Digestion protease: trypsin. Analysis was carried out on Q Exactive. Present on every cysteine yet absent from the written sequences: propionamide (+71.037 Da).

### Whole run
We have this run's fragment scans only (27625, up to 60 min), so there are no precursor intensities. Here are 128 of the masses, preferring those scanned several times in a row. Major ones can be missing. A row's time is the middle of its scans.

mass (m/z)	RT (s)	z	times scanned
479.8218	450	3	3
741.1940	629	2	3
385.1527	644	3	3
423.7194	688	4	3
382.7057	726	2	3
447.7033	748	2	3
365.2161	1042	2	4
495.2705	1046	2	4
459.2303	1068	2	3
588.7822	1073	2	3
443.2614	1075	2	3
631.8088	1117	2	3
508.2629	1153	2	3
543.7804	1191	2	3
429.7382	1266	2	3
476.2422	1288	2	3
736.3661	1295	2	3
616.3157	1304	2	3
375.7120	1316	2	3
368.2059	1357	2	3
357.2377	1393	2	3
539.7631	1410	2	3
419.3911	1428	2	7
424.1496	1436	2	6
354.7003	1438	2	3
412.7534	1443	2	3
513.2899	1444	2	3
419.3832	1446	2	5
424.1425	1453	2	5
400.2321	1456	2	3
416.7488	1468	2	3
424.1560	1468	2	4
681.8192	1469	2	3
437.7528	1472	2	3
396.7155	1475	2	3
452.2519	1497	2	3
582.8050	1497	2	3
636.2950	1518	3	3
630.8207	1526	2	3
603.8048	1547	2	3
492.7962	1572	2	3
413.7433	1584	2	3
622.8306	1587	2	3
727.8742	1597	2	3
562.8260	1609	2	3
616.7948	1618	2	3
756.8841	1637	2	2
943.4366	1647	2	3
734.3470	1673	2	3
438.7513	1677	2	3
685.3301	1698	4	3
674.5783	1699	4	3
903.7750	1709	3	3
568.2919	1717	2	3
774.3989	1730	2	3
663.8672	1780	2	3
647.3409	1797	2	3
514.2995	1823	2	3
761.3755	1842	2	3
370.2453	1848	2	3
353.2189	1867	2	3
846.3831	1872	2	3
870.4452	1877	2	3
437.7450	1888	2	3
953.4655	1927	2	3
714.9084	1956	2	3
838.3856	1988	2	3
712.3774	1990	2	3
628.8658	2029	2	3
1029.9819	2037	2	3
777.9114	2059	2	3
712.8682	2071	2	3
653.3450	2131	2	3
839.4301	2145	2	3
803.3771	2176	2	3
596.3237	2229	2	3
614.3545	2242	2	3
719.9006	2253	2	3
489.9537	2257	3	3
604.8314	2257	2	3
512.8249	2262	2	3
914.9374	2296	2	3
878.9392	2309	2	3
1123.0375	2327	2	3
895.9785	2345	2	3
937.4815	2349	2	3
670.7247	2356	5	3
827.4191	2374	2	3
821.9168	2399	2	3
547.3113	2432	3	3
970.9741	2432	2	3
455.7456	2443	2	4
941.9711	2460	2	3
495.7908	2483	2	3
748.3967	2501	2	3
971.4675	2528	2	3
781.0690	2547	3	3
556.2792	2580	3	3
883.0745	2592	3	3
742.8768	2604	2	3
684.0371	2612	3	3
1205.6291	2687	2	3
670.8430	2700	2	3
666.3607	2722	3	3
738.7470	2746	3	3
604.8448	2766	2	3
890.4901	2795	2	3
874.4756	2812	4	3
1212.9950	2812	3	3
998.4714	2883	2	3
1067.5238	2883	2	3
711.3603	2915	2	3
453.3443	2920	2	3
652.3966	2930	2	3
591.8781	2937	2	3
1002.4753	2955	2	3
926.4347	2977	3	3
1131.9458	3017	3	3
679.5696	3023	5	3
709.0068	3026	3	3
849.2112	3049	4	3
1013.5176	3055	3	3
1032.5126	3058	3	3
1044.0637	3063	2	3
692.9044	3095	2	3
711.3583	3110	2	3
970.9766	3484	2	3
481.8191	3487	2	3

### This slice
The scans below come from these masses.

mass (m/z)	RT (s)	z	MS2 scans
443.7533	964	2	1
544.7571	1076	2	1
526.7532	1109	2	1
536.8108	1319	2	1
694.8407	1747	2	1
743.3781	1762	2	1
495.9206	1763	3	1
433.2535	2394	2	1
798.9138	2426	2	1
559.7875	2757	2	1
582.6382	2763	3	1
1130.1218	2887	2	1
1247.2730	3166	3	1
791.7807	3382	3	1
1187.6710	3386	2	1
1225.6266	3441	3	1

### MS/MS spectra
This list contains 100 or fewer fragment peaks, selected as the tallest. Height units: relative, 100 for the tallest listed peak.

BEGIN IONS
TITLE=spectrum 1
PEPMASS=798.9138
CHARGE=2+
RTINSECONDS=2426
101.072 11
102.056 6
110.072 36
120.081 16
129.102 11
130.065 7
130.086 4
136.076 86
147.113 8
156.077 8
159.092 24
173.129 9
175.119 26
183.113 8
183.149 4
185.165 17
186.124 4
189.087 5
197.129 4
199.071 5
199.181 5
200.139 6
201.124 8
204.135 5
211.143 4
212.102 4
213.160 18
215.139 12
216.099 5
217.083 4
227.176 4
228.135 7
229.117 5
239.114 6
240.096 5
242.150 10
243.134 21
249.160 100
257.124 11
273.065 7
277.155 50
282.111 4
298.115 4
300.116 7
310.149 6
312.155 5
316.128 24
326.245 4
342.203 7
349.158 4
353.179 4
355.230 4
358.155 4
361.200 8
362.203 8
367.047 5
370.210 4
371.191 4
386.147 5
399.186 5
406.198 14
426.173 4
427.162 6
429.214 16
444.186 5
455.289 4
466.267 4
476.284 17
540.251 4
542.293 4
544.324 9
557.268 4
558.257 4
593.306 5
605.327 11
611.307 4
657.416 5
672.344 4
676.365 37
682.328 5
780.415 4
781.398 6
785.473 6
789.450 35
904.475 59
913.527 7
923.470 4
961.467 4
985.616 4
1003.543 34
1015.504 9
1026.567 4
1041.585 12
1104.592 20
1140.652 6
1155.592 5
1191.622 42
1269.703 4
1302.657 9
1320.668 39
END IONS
Candidate sequences:
1) YLESTVDIAESTLR (confidence 99%)
Annotation: 249.160 [a2] | 136.076 [imm(Y)] | 904.475 [y8] | 277.155 [b2] | 1191.622 [y11] | 1320.668 [y12] | 676.365 [y6] | 789.450 [y7] | 1003.543 [y9] | 175.119 [y1] | 243.134 [int. LE] | 1104.592 [y10] | 476.284 [y4] | 406.198 [b3] | 215.139 [int. TL] | 605.327 [y5] | 173.129 [int. TV-CO] | 1302.657 [y12-H2O] | 183.113 [int. TV-H2O] | 201.124 [int. TV] | 102.056 [imm(E)] | 229.117 [int. DI] | 199.071 [int. ES-H2O] | 189.087 [int. ST] | 197.129 [int. TL-H2O] | 217.083 [int. ES]

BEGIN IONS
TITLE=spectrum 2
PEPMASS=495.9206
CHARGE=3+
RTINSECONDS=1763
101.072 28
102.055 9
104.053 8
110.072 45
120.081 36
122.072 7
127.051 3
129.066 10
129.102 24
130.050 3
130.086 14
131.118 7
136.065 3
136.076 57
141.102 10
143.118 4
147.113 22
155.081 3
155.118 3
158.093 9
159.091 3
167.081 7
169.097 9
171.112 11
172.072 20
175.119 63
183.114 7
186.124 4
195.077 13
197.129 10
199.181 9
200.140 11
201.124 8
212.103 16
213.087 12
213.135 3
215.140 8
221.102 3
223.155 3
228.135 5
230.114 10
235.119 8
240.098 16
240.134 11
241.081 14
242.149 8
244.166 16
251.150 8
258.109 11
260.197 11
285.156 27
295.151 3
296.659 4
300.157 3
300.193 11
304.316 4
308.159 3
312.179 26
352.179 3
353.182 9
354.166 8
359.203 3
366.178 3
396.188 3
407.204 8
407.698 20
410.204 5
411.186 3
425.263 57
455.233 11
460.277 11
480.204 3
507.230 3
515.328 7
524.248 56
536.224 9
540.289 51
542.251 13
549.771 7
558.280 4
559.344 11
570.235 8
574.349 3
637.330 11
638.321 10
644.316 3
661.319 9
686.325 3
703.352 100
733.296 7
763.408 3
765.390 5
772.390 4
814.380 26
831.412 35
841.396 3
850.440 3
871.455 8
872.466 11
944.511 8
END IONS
Candidate sequences:
1) QELGNLQYDLHR (confidence 99%)
Annotation: 703.352 [y5] | 175.119 [y1] | 136.076 [imm(Y)] | 425.263 [y3] | 524.248 [b5-H2O] | 540.289 [y4] | 110.072 [imm(H)] | 831.412 [y6] | 101.072 [a1] | 285.156 [int. LGN] | 814.380 [y6-NH3] | 312.179 [y2] | 172.072 [int. GN] | 407.698 [y6-NH3(2+)] | 240.098 [b2-H2O] | 241.081 [b2-NH3] | 171.112 [int. LG] | 200.140 [int. NL-CO] | 258.109 [b2] | 637.330 [b6-H2O] | 230.114 [a2] | 638.321 [b6-NH3] | 158.093 [y1-NH3] | 353.182 [b3-H2O] | 102.055 [imm(E)] | 251.150 [int. LH] | 242.149 [int. LQ] | 354.166 [b3-NH3] | 407.204 [y6-H2O(2+)] | 549.771 [y9-NH3(2+)] | 765.390 [b7-H2O] | 228.135 [int. NL] | 410.204 [b4-H2O] | 558.280 [y9(2+)] | 143.118 [int. LG-CO] | 213.135 [y3(2+)] | 300.157 [int. ELG] | 686.325 [y5-NH3] | 366.178 [int. DLH] | 223.155 [int. LH-CO] | 295.151 [y2-NH3] | 411.186 [b4-NH3] | 352.179 [y5(2+)]

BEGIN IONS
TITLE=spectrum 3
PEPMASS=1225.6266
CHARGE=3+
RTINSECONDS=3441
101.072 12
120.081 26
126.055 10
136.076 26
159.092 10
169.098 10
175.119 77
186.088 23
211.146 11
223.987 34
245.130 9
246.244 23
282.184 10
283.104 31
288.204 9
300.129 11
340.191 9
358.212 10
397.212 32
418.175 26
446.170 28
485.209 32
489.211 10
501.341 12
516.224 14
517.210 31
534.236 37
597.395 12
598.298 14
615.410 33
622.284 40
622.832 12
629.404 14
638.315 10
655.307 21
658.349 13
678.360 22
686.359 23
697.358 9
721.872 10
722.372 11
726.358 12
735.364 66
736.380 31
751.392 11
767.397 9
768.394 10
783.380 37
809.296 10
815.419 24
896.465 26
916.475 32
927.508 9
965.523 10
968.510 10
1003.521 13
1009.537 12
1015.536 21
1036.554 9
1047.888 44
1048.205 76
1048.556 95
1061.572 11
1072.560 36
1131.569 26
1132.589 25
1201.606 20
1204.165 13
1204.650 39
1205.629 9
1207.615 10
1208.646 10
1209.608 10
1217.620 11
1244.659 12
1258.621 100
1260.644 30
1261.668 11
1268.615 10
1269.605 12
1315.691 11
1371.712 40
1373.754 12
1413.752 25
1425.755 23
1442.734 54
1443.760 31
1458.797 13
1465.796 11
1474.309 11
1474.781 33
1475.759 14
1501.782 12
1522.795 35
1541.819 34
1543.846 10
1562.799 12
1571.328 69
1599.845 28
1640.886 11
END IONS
Candidate sequences:
1) QGNYAPPPGASDIPGLEIAGEVVAIGEGVTHFALGDR (confidence 99%)
Annotation: 1258.621 [y12] | 175.119 [y1] | 1571.328 [y32(2+)] | 1442.734 [y14] | 1371.712 [y13] | 534.236 [b5] | 1072.560 [y10] | 1522.795 [y31(2+)] | 1541.819 [y15] | 916.475 [y8] | 397.212 [int. PGLE] | 517.210 [b5-NH3] | 283.104 [b3-NH3] | 446.170 [b4-NH3] | 120.081 [imm(F)] | 136.076 [imm(Y)] | 815.419 [y7] | 686.359 [y13(2+)] | 186.088 [b2] | 1425.755 [y29(2+)] | 678.360 [y6] | 1015.536 [y9] | 1201.606 [y11] | 516.224 [b5-H2O] | 1562.799 [y32-NH3(2+)] | 101.072 [a1] | 300.129 [b3] | 1640.886 [y16] | 1061.572 [y21-H2O(2+)] | 722.372 [y14(2+) isotope] | 1268.615 [b13] | 721.872 [y14(2+)]

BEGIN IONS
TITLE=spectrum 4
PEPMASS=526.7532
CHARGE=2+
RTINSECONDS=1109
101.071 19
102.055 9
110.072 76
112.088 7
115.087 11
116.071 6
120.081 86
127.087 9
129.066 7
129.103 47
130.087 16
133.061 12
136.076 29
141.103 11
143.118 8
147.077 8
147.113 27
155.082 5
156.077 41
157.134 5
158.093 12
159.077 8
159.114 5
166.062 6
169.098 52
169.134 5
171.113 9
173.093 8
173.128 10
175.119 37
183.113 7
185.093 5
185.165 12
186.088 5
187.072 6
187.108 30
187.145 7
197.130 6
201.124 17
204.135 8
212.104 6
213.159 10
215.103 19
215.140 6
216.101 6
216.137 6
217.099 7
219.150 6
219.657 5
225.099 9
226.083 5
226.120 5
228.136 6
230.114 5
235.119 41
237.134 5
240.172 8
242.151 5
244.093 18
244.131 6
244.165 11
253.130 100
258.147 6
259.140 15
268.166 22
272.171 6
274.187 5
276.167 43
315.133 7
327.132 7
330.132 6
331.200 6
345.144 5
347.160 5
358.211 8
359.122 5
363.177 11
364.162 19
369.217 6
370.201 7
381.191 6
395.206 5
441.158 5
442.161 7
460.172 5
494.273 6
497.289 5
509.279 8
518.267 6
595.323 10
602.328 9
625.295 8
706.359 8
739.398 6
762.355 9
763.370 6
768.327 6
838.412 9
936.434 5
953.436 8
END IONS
Candidate sequences:
1) VDDQTLQPH (confidence 99%)
Annotation: 253.130 [y2] | 110.072 [imm(H)] | 156.077 [y1] | 235.119 [y2-H2O] | 187.108 [a2] | 215.103 [b2] | 364.162 [y3-NH3] | 101.071 [imm(Q)] | 363.177 [y3-H2O] | 595.323 [y5] | 838.412 [y7] | 953.436 [y8] | 706.359 [y6-NH3] | 327.132 [int. DQT-H2O] | 381.191 [y3] | 330.132 [b3] | 494.273 [y4] | 441.158 [b4-NH3] | 460.172 [int. DDQT] | 345.144 [int. DQT] | 359.122 [int. DDQ]

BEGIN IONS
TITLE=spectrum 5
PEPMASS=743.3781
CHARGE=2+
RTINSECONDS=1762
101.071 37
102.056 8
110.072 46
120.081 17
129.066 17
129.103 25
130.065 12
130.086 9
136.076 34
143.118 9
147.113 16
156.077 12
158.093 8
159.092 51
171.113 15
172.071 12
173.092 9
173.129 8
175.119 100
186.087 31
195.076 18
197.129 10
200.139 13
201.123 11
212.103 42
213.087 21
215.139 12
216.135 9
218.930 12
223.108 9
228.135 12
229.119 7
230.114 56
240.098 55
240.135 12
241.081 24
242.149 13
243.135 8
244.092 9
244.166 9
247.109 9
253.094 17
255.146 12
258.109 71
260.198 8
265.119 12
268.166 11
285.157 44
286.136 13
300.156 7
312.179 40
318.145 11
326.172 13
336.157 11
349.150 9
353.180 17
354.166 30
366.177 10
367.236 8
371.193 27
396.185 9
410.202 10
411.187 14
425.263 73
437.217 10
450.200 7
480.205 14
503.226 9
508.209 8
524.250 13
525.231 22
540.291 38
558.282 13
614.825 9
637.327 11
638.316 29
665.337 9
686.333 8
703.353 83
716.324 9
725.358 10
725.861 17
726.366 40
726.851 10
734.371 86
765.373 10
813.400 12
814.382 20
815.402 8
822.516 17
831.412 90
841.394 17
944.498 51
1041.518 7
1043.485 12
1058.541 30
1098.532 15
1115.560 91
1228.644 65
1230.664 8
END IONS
The same neutral mass as scan 2, at another charge and at about the same time. Shared peaks include scan 2's b2, y1, y2, y3, y4, y5, y6 and y9(2+).
Candidate sequences:
1) QELGNLQYDLHR (confidence 99%)
Annotation: 175.119 [y1] | 1115.560 [y9] | 831.412 [y6] | 734.371 [prec-H2O(2+)] | 703.353 [y5] | 425.263 [y3] | 258.109 [b2] | 1228.644 [y10] | 230.114 [a2] | 240.098 [b2-H2O] | 944.498 [y7] | 110.072 [imm(H)] | 285.157 [int. LGN] | 312.179 [y2] | 540.291 [y4] | 101.071 [a1] | 136.076 [imm(Y)] | 354.166 [b3-NH3] | 1058.541 [y8] | 638.316 [b6-NH3] | 371.193 [b3] | 241.081 [b2-NH3] | 525.231 [b5-NH3] | 814.382 [y6-NH3] | 353.180 [b3-H2O] | 171.113 [int. LG] | 1098.532 [y9-NH3] | 411.187 [b4-NH3] | 200.139 [int. NL-CO] | 524.250 [b5-H2O] | 242.149 [int. LQ] | 558.282 [y9(2+)] | 813.400 [y6-H2O] | 1043.485 [b9-H2O] | 172.071 [int. GN] | 215.139 [int. EL-CO] | 228.135 [int. NL] | 637.327 [b6-H2O] | 201.123 [int. DL-CO] | 366.177 [int. DLH] | 410.202 [b4-H2O] | 614.825 [y10(2+)] | 143.118 [int. LG-CO] | 102.056 [imm(E)] | 243.135 [int. EL] | 686.333 [y5-NH3] | 158.093 [y1-NH3] | 300.156 [int. ELG] | 229.119 [int. DL] | 1041.518 [y8-NH3]

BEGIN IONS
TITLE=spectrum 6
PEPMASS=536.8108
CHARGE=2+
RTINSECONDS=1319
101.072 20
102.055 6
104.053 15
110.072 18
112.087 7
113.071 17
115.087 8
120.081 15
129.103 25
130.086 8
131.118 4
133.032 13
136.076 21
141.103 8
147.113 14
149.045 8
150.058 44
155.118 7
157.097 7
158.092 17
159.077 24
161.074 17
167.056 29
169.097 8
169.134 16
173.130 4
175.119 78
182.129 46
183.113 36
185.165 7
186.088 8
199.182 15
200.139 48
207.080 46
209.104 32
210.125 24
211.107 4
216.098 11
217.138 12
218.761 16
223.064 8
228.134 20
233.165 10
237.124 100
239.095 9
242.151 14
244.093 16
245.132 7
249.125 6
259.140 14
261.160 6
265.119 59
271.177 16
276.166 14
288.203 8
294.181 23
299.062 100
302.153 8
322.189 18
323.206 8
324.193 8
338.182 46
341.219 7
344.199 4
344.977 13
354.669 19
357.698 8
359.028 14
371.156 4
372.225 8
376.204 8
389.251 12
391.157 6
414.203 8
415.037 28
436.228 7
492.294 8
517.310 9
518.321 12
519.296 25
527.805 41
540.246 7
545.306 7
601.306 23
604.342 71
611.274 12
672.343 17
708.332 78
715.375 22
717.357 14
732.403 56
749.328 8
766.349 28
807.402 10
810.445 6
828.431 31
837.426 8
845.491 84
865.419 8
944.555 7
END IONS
Candidate sequences:
1) QVLQSQLTR (confidence 99%)
Annotation: 845.491 [y7] | 175.119 [y1] | 604.342 [y5] | 732.403 [y6] | 200.139 [a2] | 527.805 [prec-H2O(2+)] | 210.125 [b2-H2O] | 715.375 [y6-NH3] | 101.072 [a1] | 228.134 [b2] | 158.092 [y1-NH3] | 259.140 [y2-NH3] | 276.166 [y2] | 389.251 [y3] | 517.310 [y4] | 324.193 [b3-NH3] | 323.206 [b3-H2O] | 372.225 [y3-NH3] | 357.698 [y6-H2O(2+)] | 112.087 [imm(R-NH3)] | 341.219 [b3] | 944.555 [y8] | 211.107 [b2-NH3]

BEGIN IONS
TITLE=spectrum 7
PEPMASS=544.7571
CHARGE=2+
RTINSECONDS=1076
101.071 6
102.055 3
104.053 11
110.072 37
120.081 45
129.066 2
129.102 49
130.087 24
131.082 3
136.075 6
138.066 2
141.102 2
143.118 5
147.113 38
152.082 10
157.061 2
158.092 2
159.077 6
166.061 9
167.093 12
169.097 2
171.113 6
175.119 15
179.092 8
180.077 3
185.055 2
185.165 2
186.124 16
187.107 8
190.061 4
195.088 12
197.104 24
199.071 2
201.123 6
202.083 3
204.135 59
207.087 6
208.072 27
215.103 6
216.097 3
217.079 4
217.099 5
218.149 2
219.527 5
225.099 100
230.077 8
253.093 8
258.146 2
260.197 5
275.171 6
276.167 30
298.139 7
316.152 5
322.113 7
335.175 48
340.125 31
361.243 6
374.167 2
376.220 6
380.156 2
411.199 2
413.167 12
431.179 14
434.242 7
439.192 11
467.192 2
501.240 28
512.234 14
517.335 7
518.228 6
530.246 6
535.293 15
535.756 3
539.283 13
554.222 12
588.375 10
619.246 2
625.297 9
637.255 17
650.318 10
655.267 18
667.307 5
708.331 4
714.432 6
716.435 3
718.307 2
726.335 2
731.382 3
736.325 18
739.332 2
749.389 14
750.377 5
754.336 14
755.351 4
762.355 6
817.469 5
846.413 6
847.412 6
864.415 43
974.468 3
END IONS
Candidate sequences:
1) SHDVDTVMGK (confidence 99%)
Annotation: 225.099 [b2] | 204.135 [y2] | 129.102 [y1-H2O] | 335.175 [y3] | 864.415 [y8] | 147.113 [y1] | 110.072 [imm(H)] | 340.125 [b3] | 501.240 [y9(2+)] | 130.087 [y1-NH3] | 197.104 [a2] | 736.325 [b7-H2O] | 655.267 [b6] | 637.255 [b6-H2O] | 186.124 [y2-H2O] | 535.293 [y5] | 754.336 [b7] | 431.179 [int. DVDT] | 749.389 [y7] | 554.222 [b5] | 104.053 [imm(M)] | 439.192 [b4] | 650.318 [y6] | 253.093 [int. HD] | 187.107 [y2-NH3] | 434.242 [y4] | 322.113 [b3-H2O] | 298.139 [int. VDT-H2O] | 207.087 [b2-H2O] | 201.123 [int. TV] | 847.412 [y8-H2O isotope] | 215.103 [int. DV] | 846.413 [y8-H2O] | 316.152 [int. VDT] | 535.756 [prec-H2O(2+)] | 731.382 [y7-H2O] | 467.192 [int. HDVD] | 411.199 [a4]

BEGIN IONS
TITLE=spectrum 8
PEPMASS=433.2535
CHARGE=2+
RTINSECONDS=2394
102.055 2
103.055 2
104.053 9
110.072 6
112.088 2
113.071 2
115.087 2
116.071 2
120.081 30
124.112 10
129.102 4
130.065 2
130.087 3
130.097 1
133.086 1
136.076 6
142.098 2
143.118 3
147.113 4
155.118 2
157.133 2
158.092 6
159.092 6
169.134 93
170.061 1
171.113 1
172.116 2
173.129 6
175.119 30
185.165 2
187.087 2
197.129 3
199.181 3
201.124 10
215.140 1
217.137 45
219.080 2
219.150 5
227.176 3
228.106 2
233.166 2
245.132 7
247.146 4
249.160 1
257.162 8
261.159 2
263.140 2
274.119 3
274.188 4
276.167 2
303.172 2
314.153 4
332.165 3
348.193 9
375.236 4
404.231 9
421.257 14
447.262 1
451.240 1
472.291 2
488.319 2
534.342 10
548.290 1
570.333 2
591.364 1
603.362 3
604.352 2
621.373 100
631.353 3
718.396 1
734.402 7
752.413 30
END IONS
Candidate sequences:
1) LMSLFVR (confidence 99%)
Annotation: 621.373 [y5] | 217.137 [a2] | 175.119 [y1] | 120.081 [imm(F)] | 752.413 [y6] | 421.257 [y3] | 534.342 [y4] | 201.124 [int. SL] | 104.053 [imm(M)] | 348.193 [int. SLF] | 404.231 [y3-NH3] | 257.162 [y2-NH3] | 734.402 [y6-H2O] | 245.132 [b2] | 173.129 [int. SL-CO] | 158.092 [y1-NH3] | 219.150 [int. FV-CO] | 274.188 [y2] | 247.146 [int. FV] | 314.153 [b3-H2O] | 332.165 [b3] | 603.362 [y5-H2O] | 604.352 [y5-NH3] | 261.159 [int. LF] | 219.080 [int. MS] | 233.166 [int. LF-CO] | 112.088 [imm(R-NH3)] | 447.262 [int. SLFV]

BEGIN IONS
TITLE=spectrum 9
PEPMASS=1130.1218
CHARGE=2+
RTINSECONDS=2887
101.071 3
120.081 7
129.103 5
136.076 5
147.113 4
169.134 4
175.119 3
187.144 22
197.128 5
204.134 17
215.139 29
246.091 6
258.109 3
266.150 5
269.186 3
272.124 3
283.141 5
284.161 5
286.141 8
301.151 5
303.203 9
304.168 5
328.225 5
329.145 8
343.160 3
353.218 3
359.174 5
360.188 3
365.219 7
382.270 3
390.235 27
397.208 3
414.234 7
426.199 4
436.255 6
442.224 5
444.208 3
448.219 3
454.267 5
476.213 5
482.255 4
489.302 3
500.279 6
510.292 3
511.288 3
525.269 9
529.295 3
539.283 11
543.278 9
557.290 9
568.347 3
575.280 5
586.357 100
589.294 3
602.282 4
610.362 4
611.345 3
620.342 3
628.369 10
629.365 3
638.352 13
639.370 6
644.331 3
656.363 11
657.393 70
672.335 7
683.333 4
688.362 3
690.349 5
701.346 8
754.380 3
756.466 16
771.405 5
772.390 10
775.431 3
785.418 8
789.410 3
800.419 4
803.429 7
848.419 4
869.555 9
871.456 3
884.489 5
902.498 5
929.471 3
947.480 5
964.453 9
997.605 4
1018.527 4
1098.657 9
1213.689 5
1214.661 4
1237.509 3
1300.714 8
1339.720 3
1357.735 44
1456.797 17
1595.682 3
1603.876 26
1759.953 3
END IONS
Candidate sequences:
1) TLIGDGVFVGSDTQLVAPVSVGK (confidence 65%)
2) TIIGDGVFVGSDTQLVAPVSVGK (confidence 35%)
Annotation, assuming the first: 586.357 [y6] | 657.393 [y7] | 1357.735 [y14] | 215.139 [b2] | 390.235 [y4] | 1603.876 [y16] | 187.144 [a2] | 204.134 [y2] | 1456.797 [y15] | 756.466 [y8] | 638.352 [b7-H2O] | 539.283 [b6-H2O] | 656.363 [b7] | 628.369 [a7] | 869.555 [y9] | 1098.657 [y11] | 303.203 [y3] | 557.290 [b6] | 785.418 [b8-H2O] | 329.145 [int. GDGV] | 286.141 [int. IGD] | 1300.714 [y13] | 120.081 [imm(F)] | 803.429 [b8] | 500.279 [b5] | 129.103 [y1-H2O] | 884.489 [b9-H2O] | 304.168 [int. GVF] | 197.128 [b2-H2O] | 284.161 [int. PVS] | 1213.689 [y12] | 266.150 [int. PVS-H2O] | 902.498 [b9] | 328.225 [b3] | 147.113 [y1] | 482.255 [b5-H2O] | 997.605 [y10] | 272.124 [int. DGV] | 568.347 [y6-H2O] | 343.160 [int. IGDG] | 489.302 [y5] | 529.295 [a6] | 775.431 [a8] | 1339.720 [y14-H2O] | 1759.953 [y18] | 101.071 [imm(Q)]

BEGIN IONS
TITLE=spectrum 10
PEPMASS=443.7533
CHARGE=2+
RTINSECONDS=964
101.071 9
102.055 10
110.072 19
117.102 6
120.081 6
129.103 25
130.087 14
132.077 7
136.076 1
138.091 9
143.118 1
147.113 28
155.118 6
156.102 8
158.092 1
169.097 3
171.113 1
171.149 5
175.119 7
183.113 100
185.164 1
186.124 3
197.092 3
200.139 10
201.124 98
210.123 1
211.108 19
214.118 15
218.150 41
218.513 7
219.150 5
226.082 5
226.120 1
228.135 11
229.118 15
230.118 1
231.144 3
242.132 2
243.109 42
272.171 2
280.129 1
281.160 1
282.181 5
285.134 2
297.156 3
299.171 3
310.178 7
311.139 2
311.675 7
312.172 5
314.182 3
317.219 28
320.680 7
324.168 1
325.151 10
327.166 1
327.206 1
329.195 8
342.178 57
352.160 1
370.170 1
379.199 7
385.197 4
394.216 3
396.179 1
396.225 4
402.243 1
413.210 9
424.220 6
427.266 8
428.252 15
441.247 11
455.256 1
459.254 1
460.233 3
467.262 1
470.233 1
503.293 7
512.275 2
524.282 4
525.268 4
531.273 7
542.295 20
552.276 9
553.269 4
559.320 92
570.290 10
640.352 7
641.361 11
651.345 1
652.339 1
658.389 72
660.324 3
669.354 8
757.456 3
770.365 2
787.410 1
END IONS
Candidate sequences:
1) EVVNQVAK (confidence 99%)
Annotation: 201.124 [a2] | 559.320 [y5] | 658.389 [y6] | 342.178 [int. VNQ] | 243.109 [int. NQ] | 218.150 [y2] | 147.113 [y1] | 317.219 [y3] | 129.103 [y1-H2O] | 542.295 [y5-NH3] | 211.108 [b2-H2O] | 229.118 [b2] | 428.252 [y4-NH3] | 214.118 [int. VN] | 130.087 [y1-NH3] | 441.247 [int. VVNQ] | 228.135 [int. QV] | 641.361 [y6-NH3] | 102.055 [a1] | 200.139 [y2-H2O] | 570.290 [b5] | 552.276 [b5-H2O] | 101.071 [imm(Q)] | 427.266 [y4-H2O] | 669.354 [b6] | 310.178 [b3-H2O] | 424.220 [b4-H2O] | 299.171 [int. QVA] | 757.456 [y7] | 186.124 [int. VN-CO] | 651.345 [b6-H2O] | 143.118 [int. VA-CO] | 171.113 [int. VA] | 230.118 [b2 isotope]

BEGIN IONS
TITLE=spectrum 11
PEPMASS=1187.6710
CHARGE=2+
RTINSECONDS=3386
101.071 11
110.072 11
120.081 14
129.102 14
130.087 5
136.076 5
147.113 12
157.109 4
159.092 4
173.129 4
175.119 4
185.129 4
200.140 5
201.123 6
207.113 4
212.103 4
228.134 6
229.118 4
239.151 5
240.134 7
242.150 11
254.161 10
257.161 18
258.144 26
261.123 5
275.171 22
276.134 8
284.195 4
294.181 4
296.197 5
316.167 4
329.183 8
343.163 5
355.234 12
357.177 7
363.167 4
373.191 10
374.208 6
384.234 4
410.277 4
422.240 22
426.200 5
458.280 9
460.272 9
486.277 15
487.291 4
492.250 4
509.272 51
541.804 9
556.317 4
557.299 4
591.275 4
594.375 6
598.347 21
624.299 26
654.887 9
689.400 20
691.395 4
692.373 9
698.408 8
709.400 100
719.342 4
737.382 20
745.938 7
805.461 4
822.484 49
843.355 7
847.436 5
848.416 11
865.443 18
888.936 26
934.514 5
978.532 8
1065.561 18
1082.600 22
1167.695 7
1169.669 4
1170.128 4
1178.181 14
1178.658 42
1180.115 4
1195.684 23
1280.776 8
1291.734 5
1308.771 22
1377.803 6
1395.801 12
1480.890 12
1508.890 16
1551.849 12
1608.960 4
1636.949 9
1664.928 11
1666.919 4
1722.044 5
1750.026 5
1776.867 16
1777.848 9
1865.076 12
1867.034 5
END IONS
Candidate sequences:
1) RPQVLDIPYLLSIQLDSFQK with an M+1 precursor (confidence 99%)
Annotation: 709.400 [b6] | 509.272 [y4] | 822.484 [b7] | 624.299 [y5] | 258.144 [y2-NH3] | 1195.684 [b10] | 1308.771 [b11] | 275.171 [y2] | 422.240 [y3] | 1082.600 [b9] | 598.347 [b10(2+)] | 737.382 [y6] | 689.400 [b12-H2O(2+)] | 1065.561 [y9] | 865.443 [y7] | 257.161 [y2-H2O] | 1508.890 [b13] | 120.081 [imm(F)] | 129.102 [y1-H2O] | 1480.890 [a13] | 147.113 [y1] | 355.234 [int. IQL] | 1551.849 [y13] | 1395.801 [b12] | 101.071 [imm(Q)] | 1664.928 [y14] | 242.150 [int. IQ] | 848.416 [y7-NH3] | 254.161 [b2] | 692.373 [b6-NH3] | 654.887 [b11(2+)] | 1636.949 [b14] | 1280.776 [a11] | 698.408 [b12(2+)] | 276.134 [int. FQ] | 329.183 [int. SIQ] | 978.532 [y8] | 357.177 [int. QLD] | 745.938 [b13-H2O(2+)] | 1167.695 [a10] | 201.123 [int. LS] | 1377.803 [b12-H2O] | 228.134 [int. QV] | 594.375 [b5] | 374.208 [int. IPY] | 130.087 [y1-NH3] | 1750.026 [b15] | 1291.734 [y11] | 261.123 [int. PY] | 200.140 [int. QV-CO] | 1722.044 [a15] | 136.076 [imm(Y)] | 847.436 [y7-H2O] | 173.129 [int. LS-CO] | 487.291 [int. IPYL] | 805.461 [b7-NH3] | 363.167 [int. SFQ] | 691.395 [b6-H2O] | 492.250 [y4-NH3] | 1608.960 [a14] | 229.118 [int. LD]

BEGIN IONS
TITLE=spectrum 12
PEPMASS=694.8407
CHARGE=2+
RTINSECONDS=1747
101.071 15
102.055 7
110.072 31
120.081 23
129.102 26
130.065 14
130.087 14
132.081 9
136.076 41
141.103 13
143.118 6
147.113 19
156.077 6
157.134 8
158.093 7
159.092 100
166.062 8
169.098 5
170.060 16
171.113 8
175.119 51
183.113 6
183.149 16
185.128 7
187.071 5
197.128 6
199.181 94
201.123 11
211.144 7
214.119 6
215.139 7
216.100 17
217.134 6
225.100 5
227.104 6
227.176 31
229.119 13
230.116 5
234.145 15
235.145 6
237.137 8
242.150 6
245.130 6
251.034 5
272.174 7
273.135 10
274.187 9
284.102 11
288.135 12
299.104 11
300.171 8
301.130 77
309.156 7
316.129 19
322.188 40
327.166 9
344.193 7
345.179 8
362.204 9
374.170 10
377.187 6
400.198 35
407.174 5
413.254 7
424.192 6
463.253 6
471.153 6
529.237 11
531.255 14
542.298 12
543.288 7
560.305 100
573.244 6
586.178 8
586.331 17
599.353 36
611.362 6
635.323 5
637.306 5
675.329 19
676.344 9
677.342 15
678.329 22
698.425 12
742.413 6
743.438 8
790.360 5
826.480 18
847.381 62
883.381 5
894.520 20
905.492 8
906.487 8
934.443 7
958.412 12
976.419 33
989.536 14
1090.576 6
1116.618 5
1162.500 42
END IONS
Candidate sequences:
1) IIWEGDDPTQSK (confidence 99%)
Annotation: 560.305 [y5] | 159.092 [imm(W)] | 199.181 [a2] | 847.381 [y8] | 1162.500 [y10] | 976.419 [y9] | 227.176 [b2] | 129.102 [y1-H2O] | 147.113 [y1] | 675.329 [y6] | 234.145 [y2] | 101.071 [imm(Q)] | 130.087 [y1-NH3] | 542.298 [b4] | 958.412 [y9-H2O] | 327.166 [int. PTQ] | 362.204 [y3] | 345.179 [y3-NH3] | 102.055 [imm(E)] | 344.193 [y3-H2O] | 413.254 [b3] | 309.156 [int. PTQ-H2O] | 424.192 [y8(2+)] | 463.253 [y4] | 573.244 [y10-NH3(2+)] | 790.360 [y7]

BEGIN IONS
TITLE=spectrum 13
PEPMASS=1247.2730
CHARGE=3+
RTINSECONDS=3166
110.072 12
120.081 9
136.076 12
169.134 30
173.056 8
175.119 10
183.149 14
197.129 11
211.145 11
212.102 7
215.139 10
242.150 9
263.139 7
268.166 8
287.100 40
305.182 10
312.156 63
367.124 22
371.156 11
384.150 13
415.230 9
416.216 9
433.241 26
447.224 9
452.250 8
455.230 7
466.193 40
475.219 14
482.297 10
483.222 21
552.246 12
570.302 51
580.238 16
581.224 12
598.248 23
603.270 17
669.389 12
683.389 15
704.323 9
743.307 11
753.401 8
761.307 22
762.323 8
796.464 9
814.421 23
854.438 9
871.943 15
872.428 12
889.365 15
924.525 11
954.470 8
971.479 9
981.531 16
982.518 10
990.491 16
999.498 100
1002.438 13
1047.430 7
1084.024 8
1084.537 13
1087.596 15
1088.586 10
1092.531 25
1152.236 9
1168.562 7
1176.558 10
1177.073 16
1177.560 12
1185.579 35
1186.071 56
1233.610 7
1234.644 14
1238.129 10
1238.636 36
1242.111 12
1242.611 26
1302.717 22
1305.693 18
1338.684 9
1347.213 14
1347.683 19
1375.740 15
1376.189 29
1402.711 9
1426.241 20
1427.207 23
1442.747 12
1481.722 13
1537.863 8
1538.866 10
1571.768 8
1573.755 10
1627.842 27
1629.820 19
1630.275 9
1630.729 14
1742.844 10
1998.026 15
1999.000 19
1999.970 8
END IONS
Candidate sequences:
1) N[+0.9840]GNPVDYQTGPIIWGEPGTNGQHAFYQLIHQGTK with an M+1 precursor (confidence 85%)
Annotation: 312.156 [int. PVD] | 570.302 [y5] | 287.100 [b3] | 466.193 [b5-NH3] | 1627.842 [y14] | 433.241 [y4] | 814.421 [y14(2+)] | 598.248 [b6] | 761.307 [b7] | 367.124 [b4-NH3] | 483.222 [b5] | 1305.693 [y11] | 990.491 [y18-NH3(2+)] | 580.238 [b6-H2O] | 889.365 [b8] | 683.389 [y6] | 1087.596 [y9] | 1234.644 [y10] | 475.219 [int. PVDY] | 384.150 [b4] | 136.076 [imm(Y)] | 581.224 [b6-NH3] | 110.072 [imm(H)] | 1442.747 [y12] | 743.307 [b7-H2O] | 924.525 [y8] | 305.182 [y3] | 1176.558 [y21-NH3(2+)] | 796.464 [y7] | 416.216 [y4-NH3] | 120.081 [imm(F)] | 704.323 [int. PVDYQT] | 415.230 [y4-H2O] | 268.166 [int. GPI] | 173.056 [b2] | 1047.430 [b10]

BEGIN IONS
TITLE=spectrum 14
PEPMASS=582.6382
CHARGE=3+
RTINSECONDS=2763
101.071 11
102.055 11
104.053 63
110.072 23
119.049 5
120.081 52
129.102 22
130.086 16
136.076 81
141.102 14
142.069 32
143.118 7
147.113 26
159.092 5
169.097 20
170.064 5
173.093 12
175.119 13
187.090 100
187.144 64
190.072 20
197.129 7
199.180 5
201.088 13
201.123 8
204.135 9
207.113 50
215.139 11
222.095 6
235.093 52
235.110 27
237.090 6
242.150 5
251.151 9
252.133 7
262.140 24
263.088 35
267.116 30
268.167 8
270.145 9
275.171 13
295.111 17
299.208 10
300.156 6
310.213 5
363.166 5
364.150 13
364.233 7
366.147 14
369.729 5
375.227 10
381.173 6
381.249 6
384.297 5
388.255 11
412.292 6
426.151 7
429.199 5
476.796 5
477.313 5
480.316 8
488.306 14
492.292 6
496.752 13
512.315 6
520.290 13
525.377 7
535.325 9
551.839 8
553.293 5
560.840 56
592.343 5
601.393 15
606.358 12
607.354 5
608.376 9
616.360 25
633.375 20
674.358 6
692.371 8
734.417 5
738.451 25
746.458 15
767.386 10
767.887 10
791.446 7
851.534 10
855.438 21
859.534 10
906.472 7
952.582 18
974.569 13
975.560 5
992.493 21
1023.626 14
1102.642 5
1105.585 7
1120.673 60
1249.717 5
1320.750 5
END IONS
Candidate sequences:
1) MMYAEPATLHLLLDK (confidence 99%)
Annotation: 136.076 [imm(Y)] | 104.053 [imm(M)] | 1120.673 [y10] | 560.840 [y10(2+)] | 235.093 [a2] | 263.088 [b2] | 147.113 [y1] | 616.360 [y11-H2O(2+)] | 738.451 [y6] | 262.140 [y2] | 110.072 [imm(H)] | 129.102 [y1-H2O] | 633.375 [int. PATLHL] | 952.582 [y8] | 130.086 [y1-NH3] | 601.393 [y5] | 366.147 [int. MYA] | 488.306 [y4] | 1023.626 [y9] | 364.150 [int. YAE] | 520.290 [int. PATLH] | 102.055 [imm(E)] | 375.227 [y3] | 851.534 [y7] | 270.145 [int. PAT] | 551.839 [y10-H2O(2+)] | 252.133 [int. PAT-H2O] | 364.233 [int. LHL] | 426.151 [b3] | 512.315 [y9(2+)] | 476.796 [y8(2+)] | 1249.717 [y11] | 1320.750 [y12] | 369.729 [y6(2+)]

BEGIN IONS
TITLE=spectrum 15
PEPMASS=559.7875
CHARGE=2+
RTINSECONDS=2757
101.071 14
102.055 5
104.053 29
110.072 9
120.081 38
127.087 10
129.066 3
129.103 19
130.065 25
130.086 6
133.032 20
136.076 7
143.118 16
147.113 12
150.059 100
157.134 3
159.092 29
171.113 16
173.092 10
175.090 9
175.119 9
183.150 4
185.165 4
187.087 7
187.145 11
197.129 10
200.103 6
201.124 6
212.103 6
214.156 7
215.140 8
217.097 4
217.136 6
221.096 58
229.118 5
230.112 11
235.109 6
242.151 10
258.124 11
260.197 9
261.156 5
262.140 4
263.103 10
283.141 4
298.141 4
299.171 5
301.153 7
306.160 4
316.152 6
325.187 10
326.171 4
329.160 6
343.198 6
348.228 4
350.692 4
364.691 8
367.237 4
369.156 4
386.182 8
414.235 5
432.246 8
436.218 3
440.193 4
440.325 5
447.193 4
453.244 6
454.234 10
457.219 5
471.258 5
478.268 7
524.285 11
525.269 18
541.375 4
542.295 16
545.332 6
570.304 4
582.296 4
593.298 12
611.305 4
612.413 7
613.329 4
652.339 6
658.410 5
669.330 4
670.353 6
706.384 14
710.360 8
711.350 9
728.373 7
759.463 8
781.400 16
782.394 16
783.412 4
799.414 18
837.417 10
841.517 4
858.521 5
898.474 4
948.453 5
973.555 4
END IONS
Candidate sequences:
1) QLTQAWAVAM (confidence 99%)
Annotation: 150.059 [y1] | 221.096 [y2] | 104.053 [imm(M)] | 159.092 [imm(W)] | 525.269 [b5-NH3] | 799.414 [b7] | 143.118 [int. AV-CO] | 542.295 [b5] | 782.394 [b7-NH3] | 171.113 [int. AV] | 781.400 [b7-H2O] | 101.071 [a1] | 258.124 [int. AW] | 524.285 [b5-H2O] | 230.112 [int. TQ] | 187.145 [int. LT-CO] | 325.187 [b3-H2O] | 242.151 [b2] | 197.129 [int. LT-H2O] | 454.234 [b4-NH3] | 711.350 [b6-NH3] | 215.140 [int. LT] | 386.182 [int. QAW] | 710.360 [b6-H2O] | 301.153 [int. TQA] | 728.373 [b6] | 214.156 [a2] | 453.244 [b4-H2O] | 343.198 [b3] | 212.103 [int. TQ-H2O] | 329.160 [int. AWA] | 200.103 [int. QA] | 457.219 [int. QAWA] | 414.235 [int. LTQA] | 471.258 [b4] | 898.474 [b8] | 326.171 [b3-NH3] | 283.141 [int. TQA-H2O]

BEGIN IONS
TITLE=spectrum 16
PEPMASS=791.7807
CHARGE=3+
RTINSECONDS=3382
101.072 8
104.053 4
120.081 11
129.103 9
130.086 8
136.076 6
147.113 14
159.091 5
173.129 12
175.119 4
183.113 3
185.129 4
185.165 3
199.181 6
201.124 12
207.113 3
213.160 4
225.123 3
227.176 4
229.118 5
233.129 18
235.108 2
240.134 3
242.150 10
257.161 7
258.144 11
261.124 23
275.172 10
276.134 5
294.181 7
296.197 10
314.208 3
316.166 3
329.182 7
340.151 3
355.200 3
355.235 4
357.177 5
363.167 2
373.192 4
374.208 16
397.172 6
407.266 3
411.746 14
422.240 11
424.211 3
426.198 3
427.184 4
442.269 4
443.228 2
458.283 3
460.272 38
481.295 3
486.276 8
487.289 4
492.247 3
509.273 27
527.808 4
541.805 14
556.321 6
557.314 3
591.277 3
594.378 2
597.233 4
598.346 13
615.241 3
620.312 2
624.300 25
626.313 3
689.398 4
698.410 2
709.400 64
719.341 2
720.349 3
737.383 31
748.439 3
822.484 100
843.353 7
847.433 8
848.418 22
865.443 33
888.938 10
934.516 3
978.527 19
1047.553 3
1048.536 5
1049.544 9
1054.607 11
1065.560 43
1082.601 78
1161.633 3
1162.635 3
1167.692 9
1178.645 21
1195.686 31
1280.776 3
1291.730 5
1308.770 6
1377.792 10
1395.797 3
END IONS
Candidate sequences:
1) RPQVLDIPYLLSIQLDSFQK (confidence 99%)
Annotation: 822.484 [b7] | 1082.601 [b9] | 709.400 [b6] | 1065.560 [y9] | 460.272 [b8(2+)] | 865.443 [y7] | 737.383 [y6] | 1195.686 [b10] | 509.273 [y4] | 624.300 [y5] | 261.124 [int. PY] | 848.418 [y7-NH3] | 1178.645 [y10] | 978.527 [y8] | 233.129 [int. PY-CO] | 374.208 [int. IPY] | 541.805 [b9(2+)] | 411.746 [b7(2+)] | 147.113 [y1] | 598.346 [b10(2+)] | 201.124 [int. LS] | 173.129 [int. LS-CO] | 422.240 [y3] | 258.144 [y2-NH3] | 1054.607 [a9] | 120.081 [imm(F)] | 242.150 [int. IQ] | 275.172 [y2] | 1377.792 [b12-H2O] | 296.197 [int. LLS-H2O] | 129.103 [y1-H2O] | 1167.692 [a10] | 847.433 [y7-H2O] | 130.086 [y1-NH3] | 101.072 [imm(Q)] | 257.161 [y2-H2O] | 329.182 [int. SIQ] | 1308.770 [b11] | 136.076 [imm(Y)] | 199.181 [int. LL-CO] | 1291.730 [y11] | 1048.536 [y9-NH3] | 276.134 [int. FQ] | 357.177 [int. QLD] | 229.118 [int. LD] | 689.398 [b12-H2O(2+)] | 487.289 [int. IPYL] | 227.176 [int. LL] | 355.235 [int. IQL] | 442.269 [int. LSIQ] | 213.160 [int. VL] | 1395.797 [b12] | 185.165 [int. VL-CO] | 314.208 [int. LLS] | 1280.776 [a11] | 355.200 [b6(2+)] | 183.113 [int. LS-H2O] | 492.247 [y4-NH3] | 1047.553 [y9-H2O] | 207.113 [int. SF-CO] | 698.410 [b12(2+)] | 594.378 [b5] | 363.167 [int. SFQ] | 235.108 [int. SF]

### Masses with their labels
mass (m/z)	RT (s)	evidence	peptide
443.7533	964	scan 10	EVVNQVAK
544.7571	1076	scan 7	SHDVDTVMGK
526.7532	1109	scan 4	VDDQTLQPH
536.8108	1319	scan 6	QVLQSQLTR
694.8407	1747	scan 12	IIWEGDDPTQSK
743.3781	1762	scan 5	QELGNLQYDLHR
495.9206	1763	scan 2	QELGNLQYDLHR
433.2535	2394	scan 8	LMSLFVR
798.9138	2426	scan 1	YLESTVDIAESTLR
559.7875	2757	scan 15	QLTQAWAVAM
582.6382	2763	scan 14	MMYAEPATLHLLLDK
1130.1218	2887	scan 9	TLIGDGVFVGSDTQLVAPVSVGK (I or L uncertain)
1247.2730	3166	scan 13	N[+0.9840]GNPVDYQTGPIIWGEPGTNGQHAFYQLIHQGTK with an M+1 precursor
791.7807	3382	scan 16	RPQVLDIPYLLSIQLDSFQK
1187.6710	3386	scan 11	RPQVLDIPYLLSIQLDSFQK with an M+1 precursor
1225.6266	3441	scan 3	QGNYAPPPGASDIPGLEIAGEVVAIGEGVTHFALGDR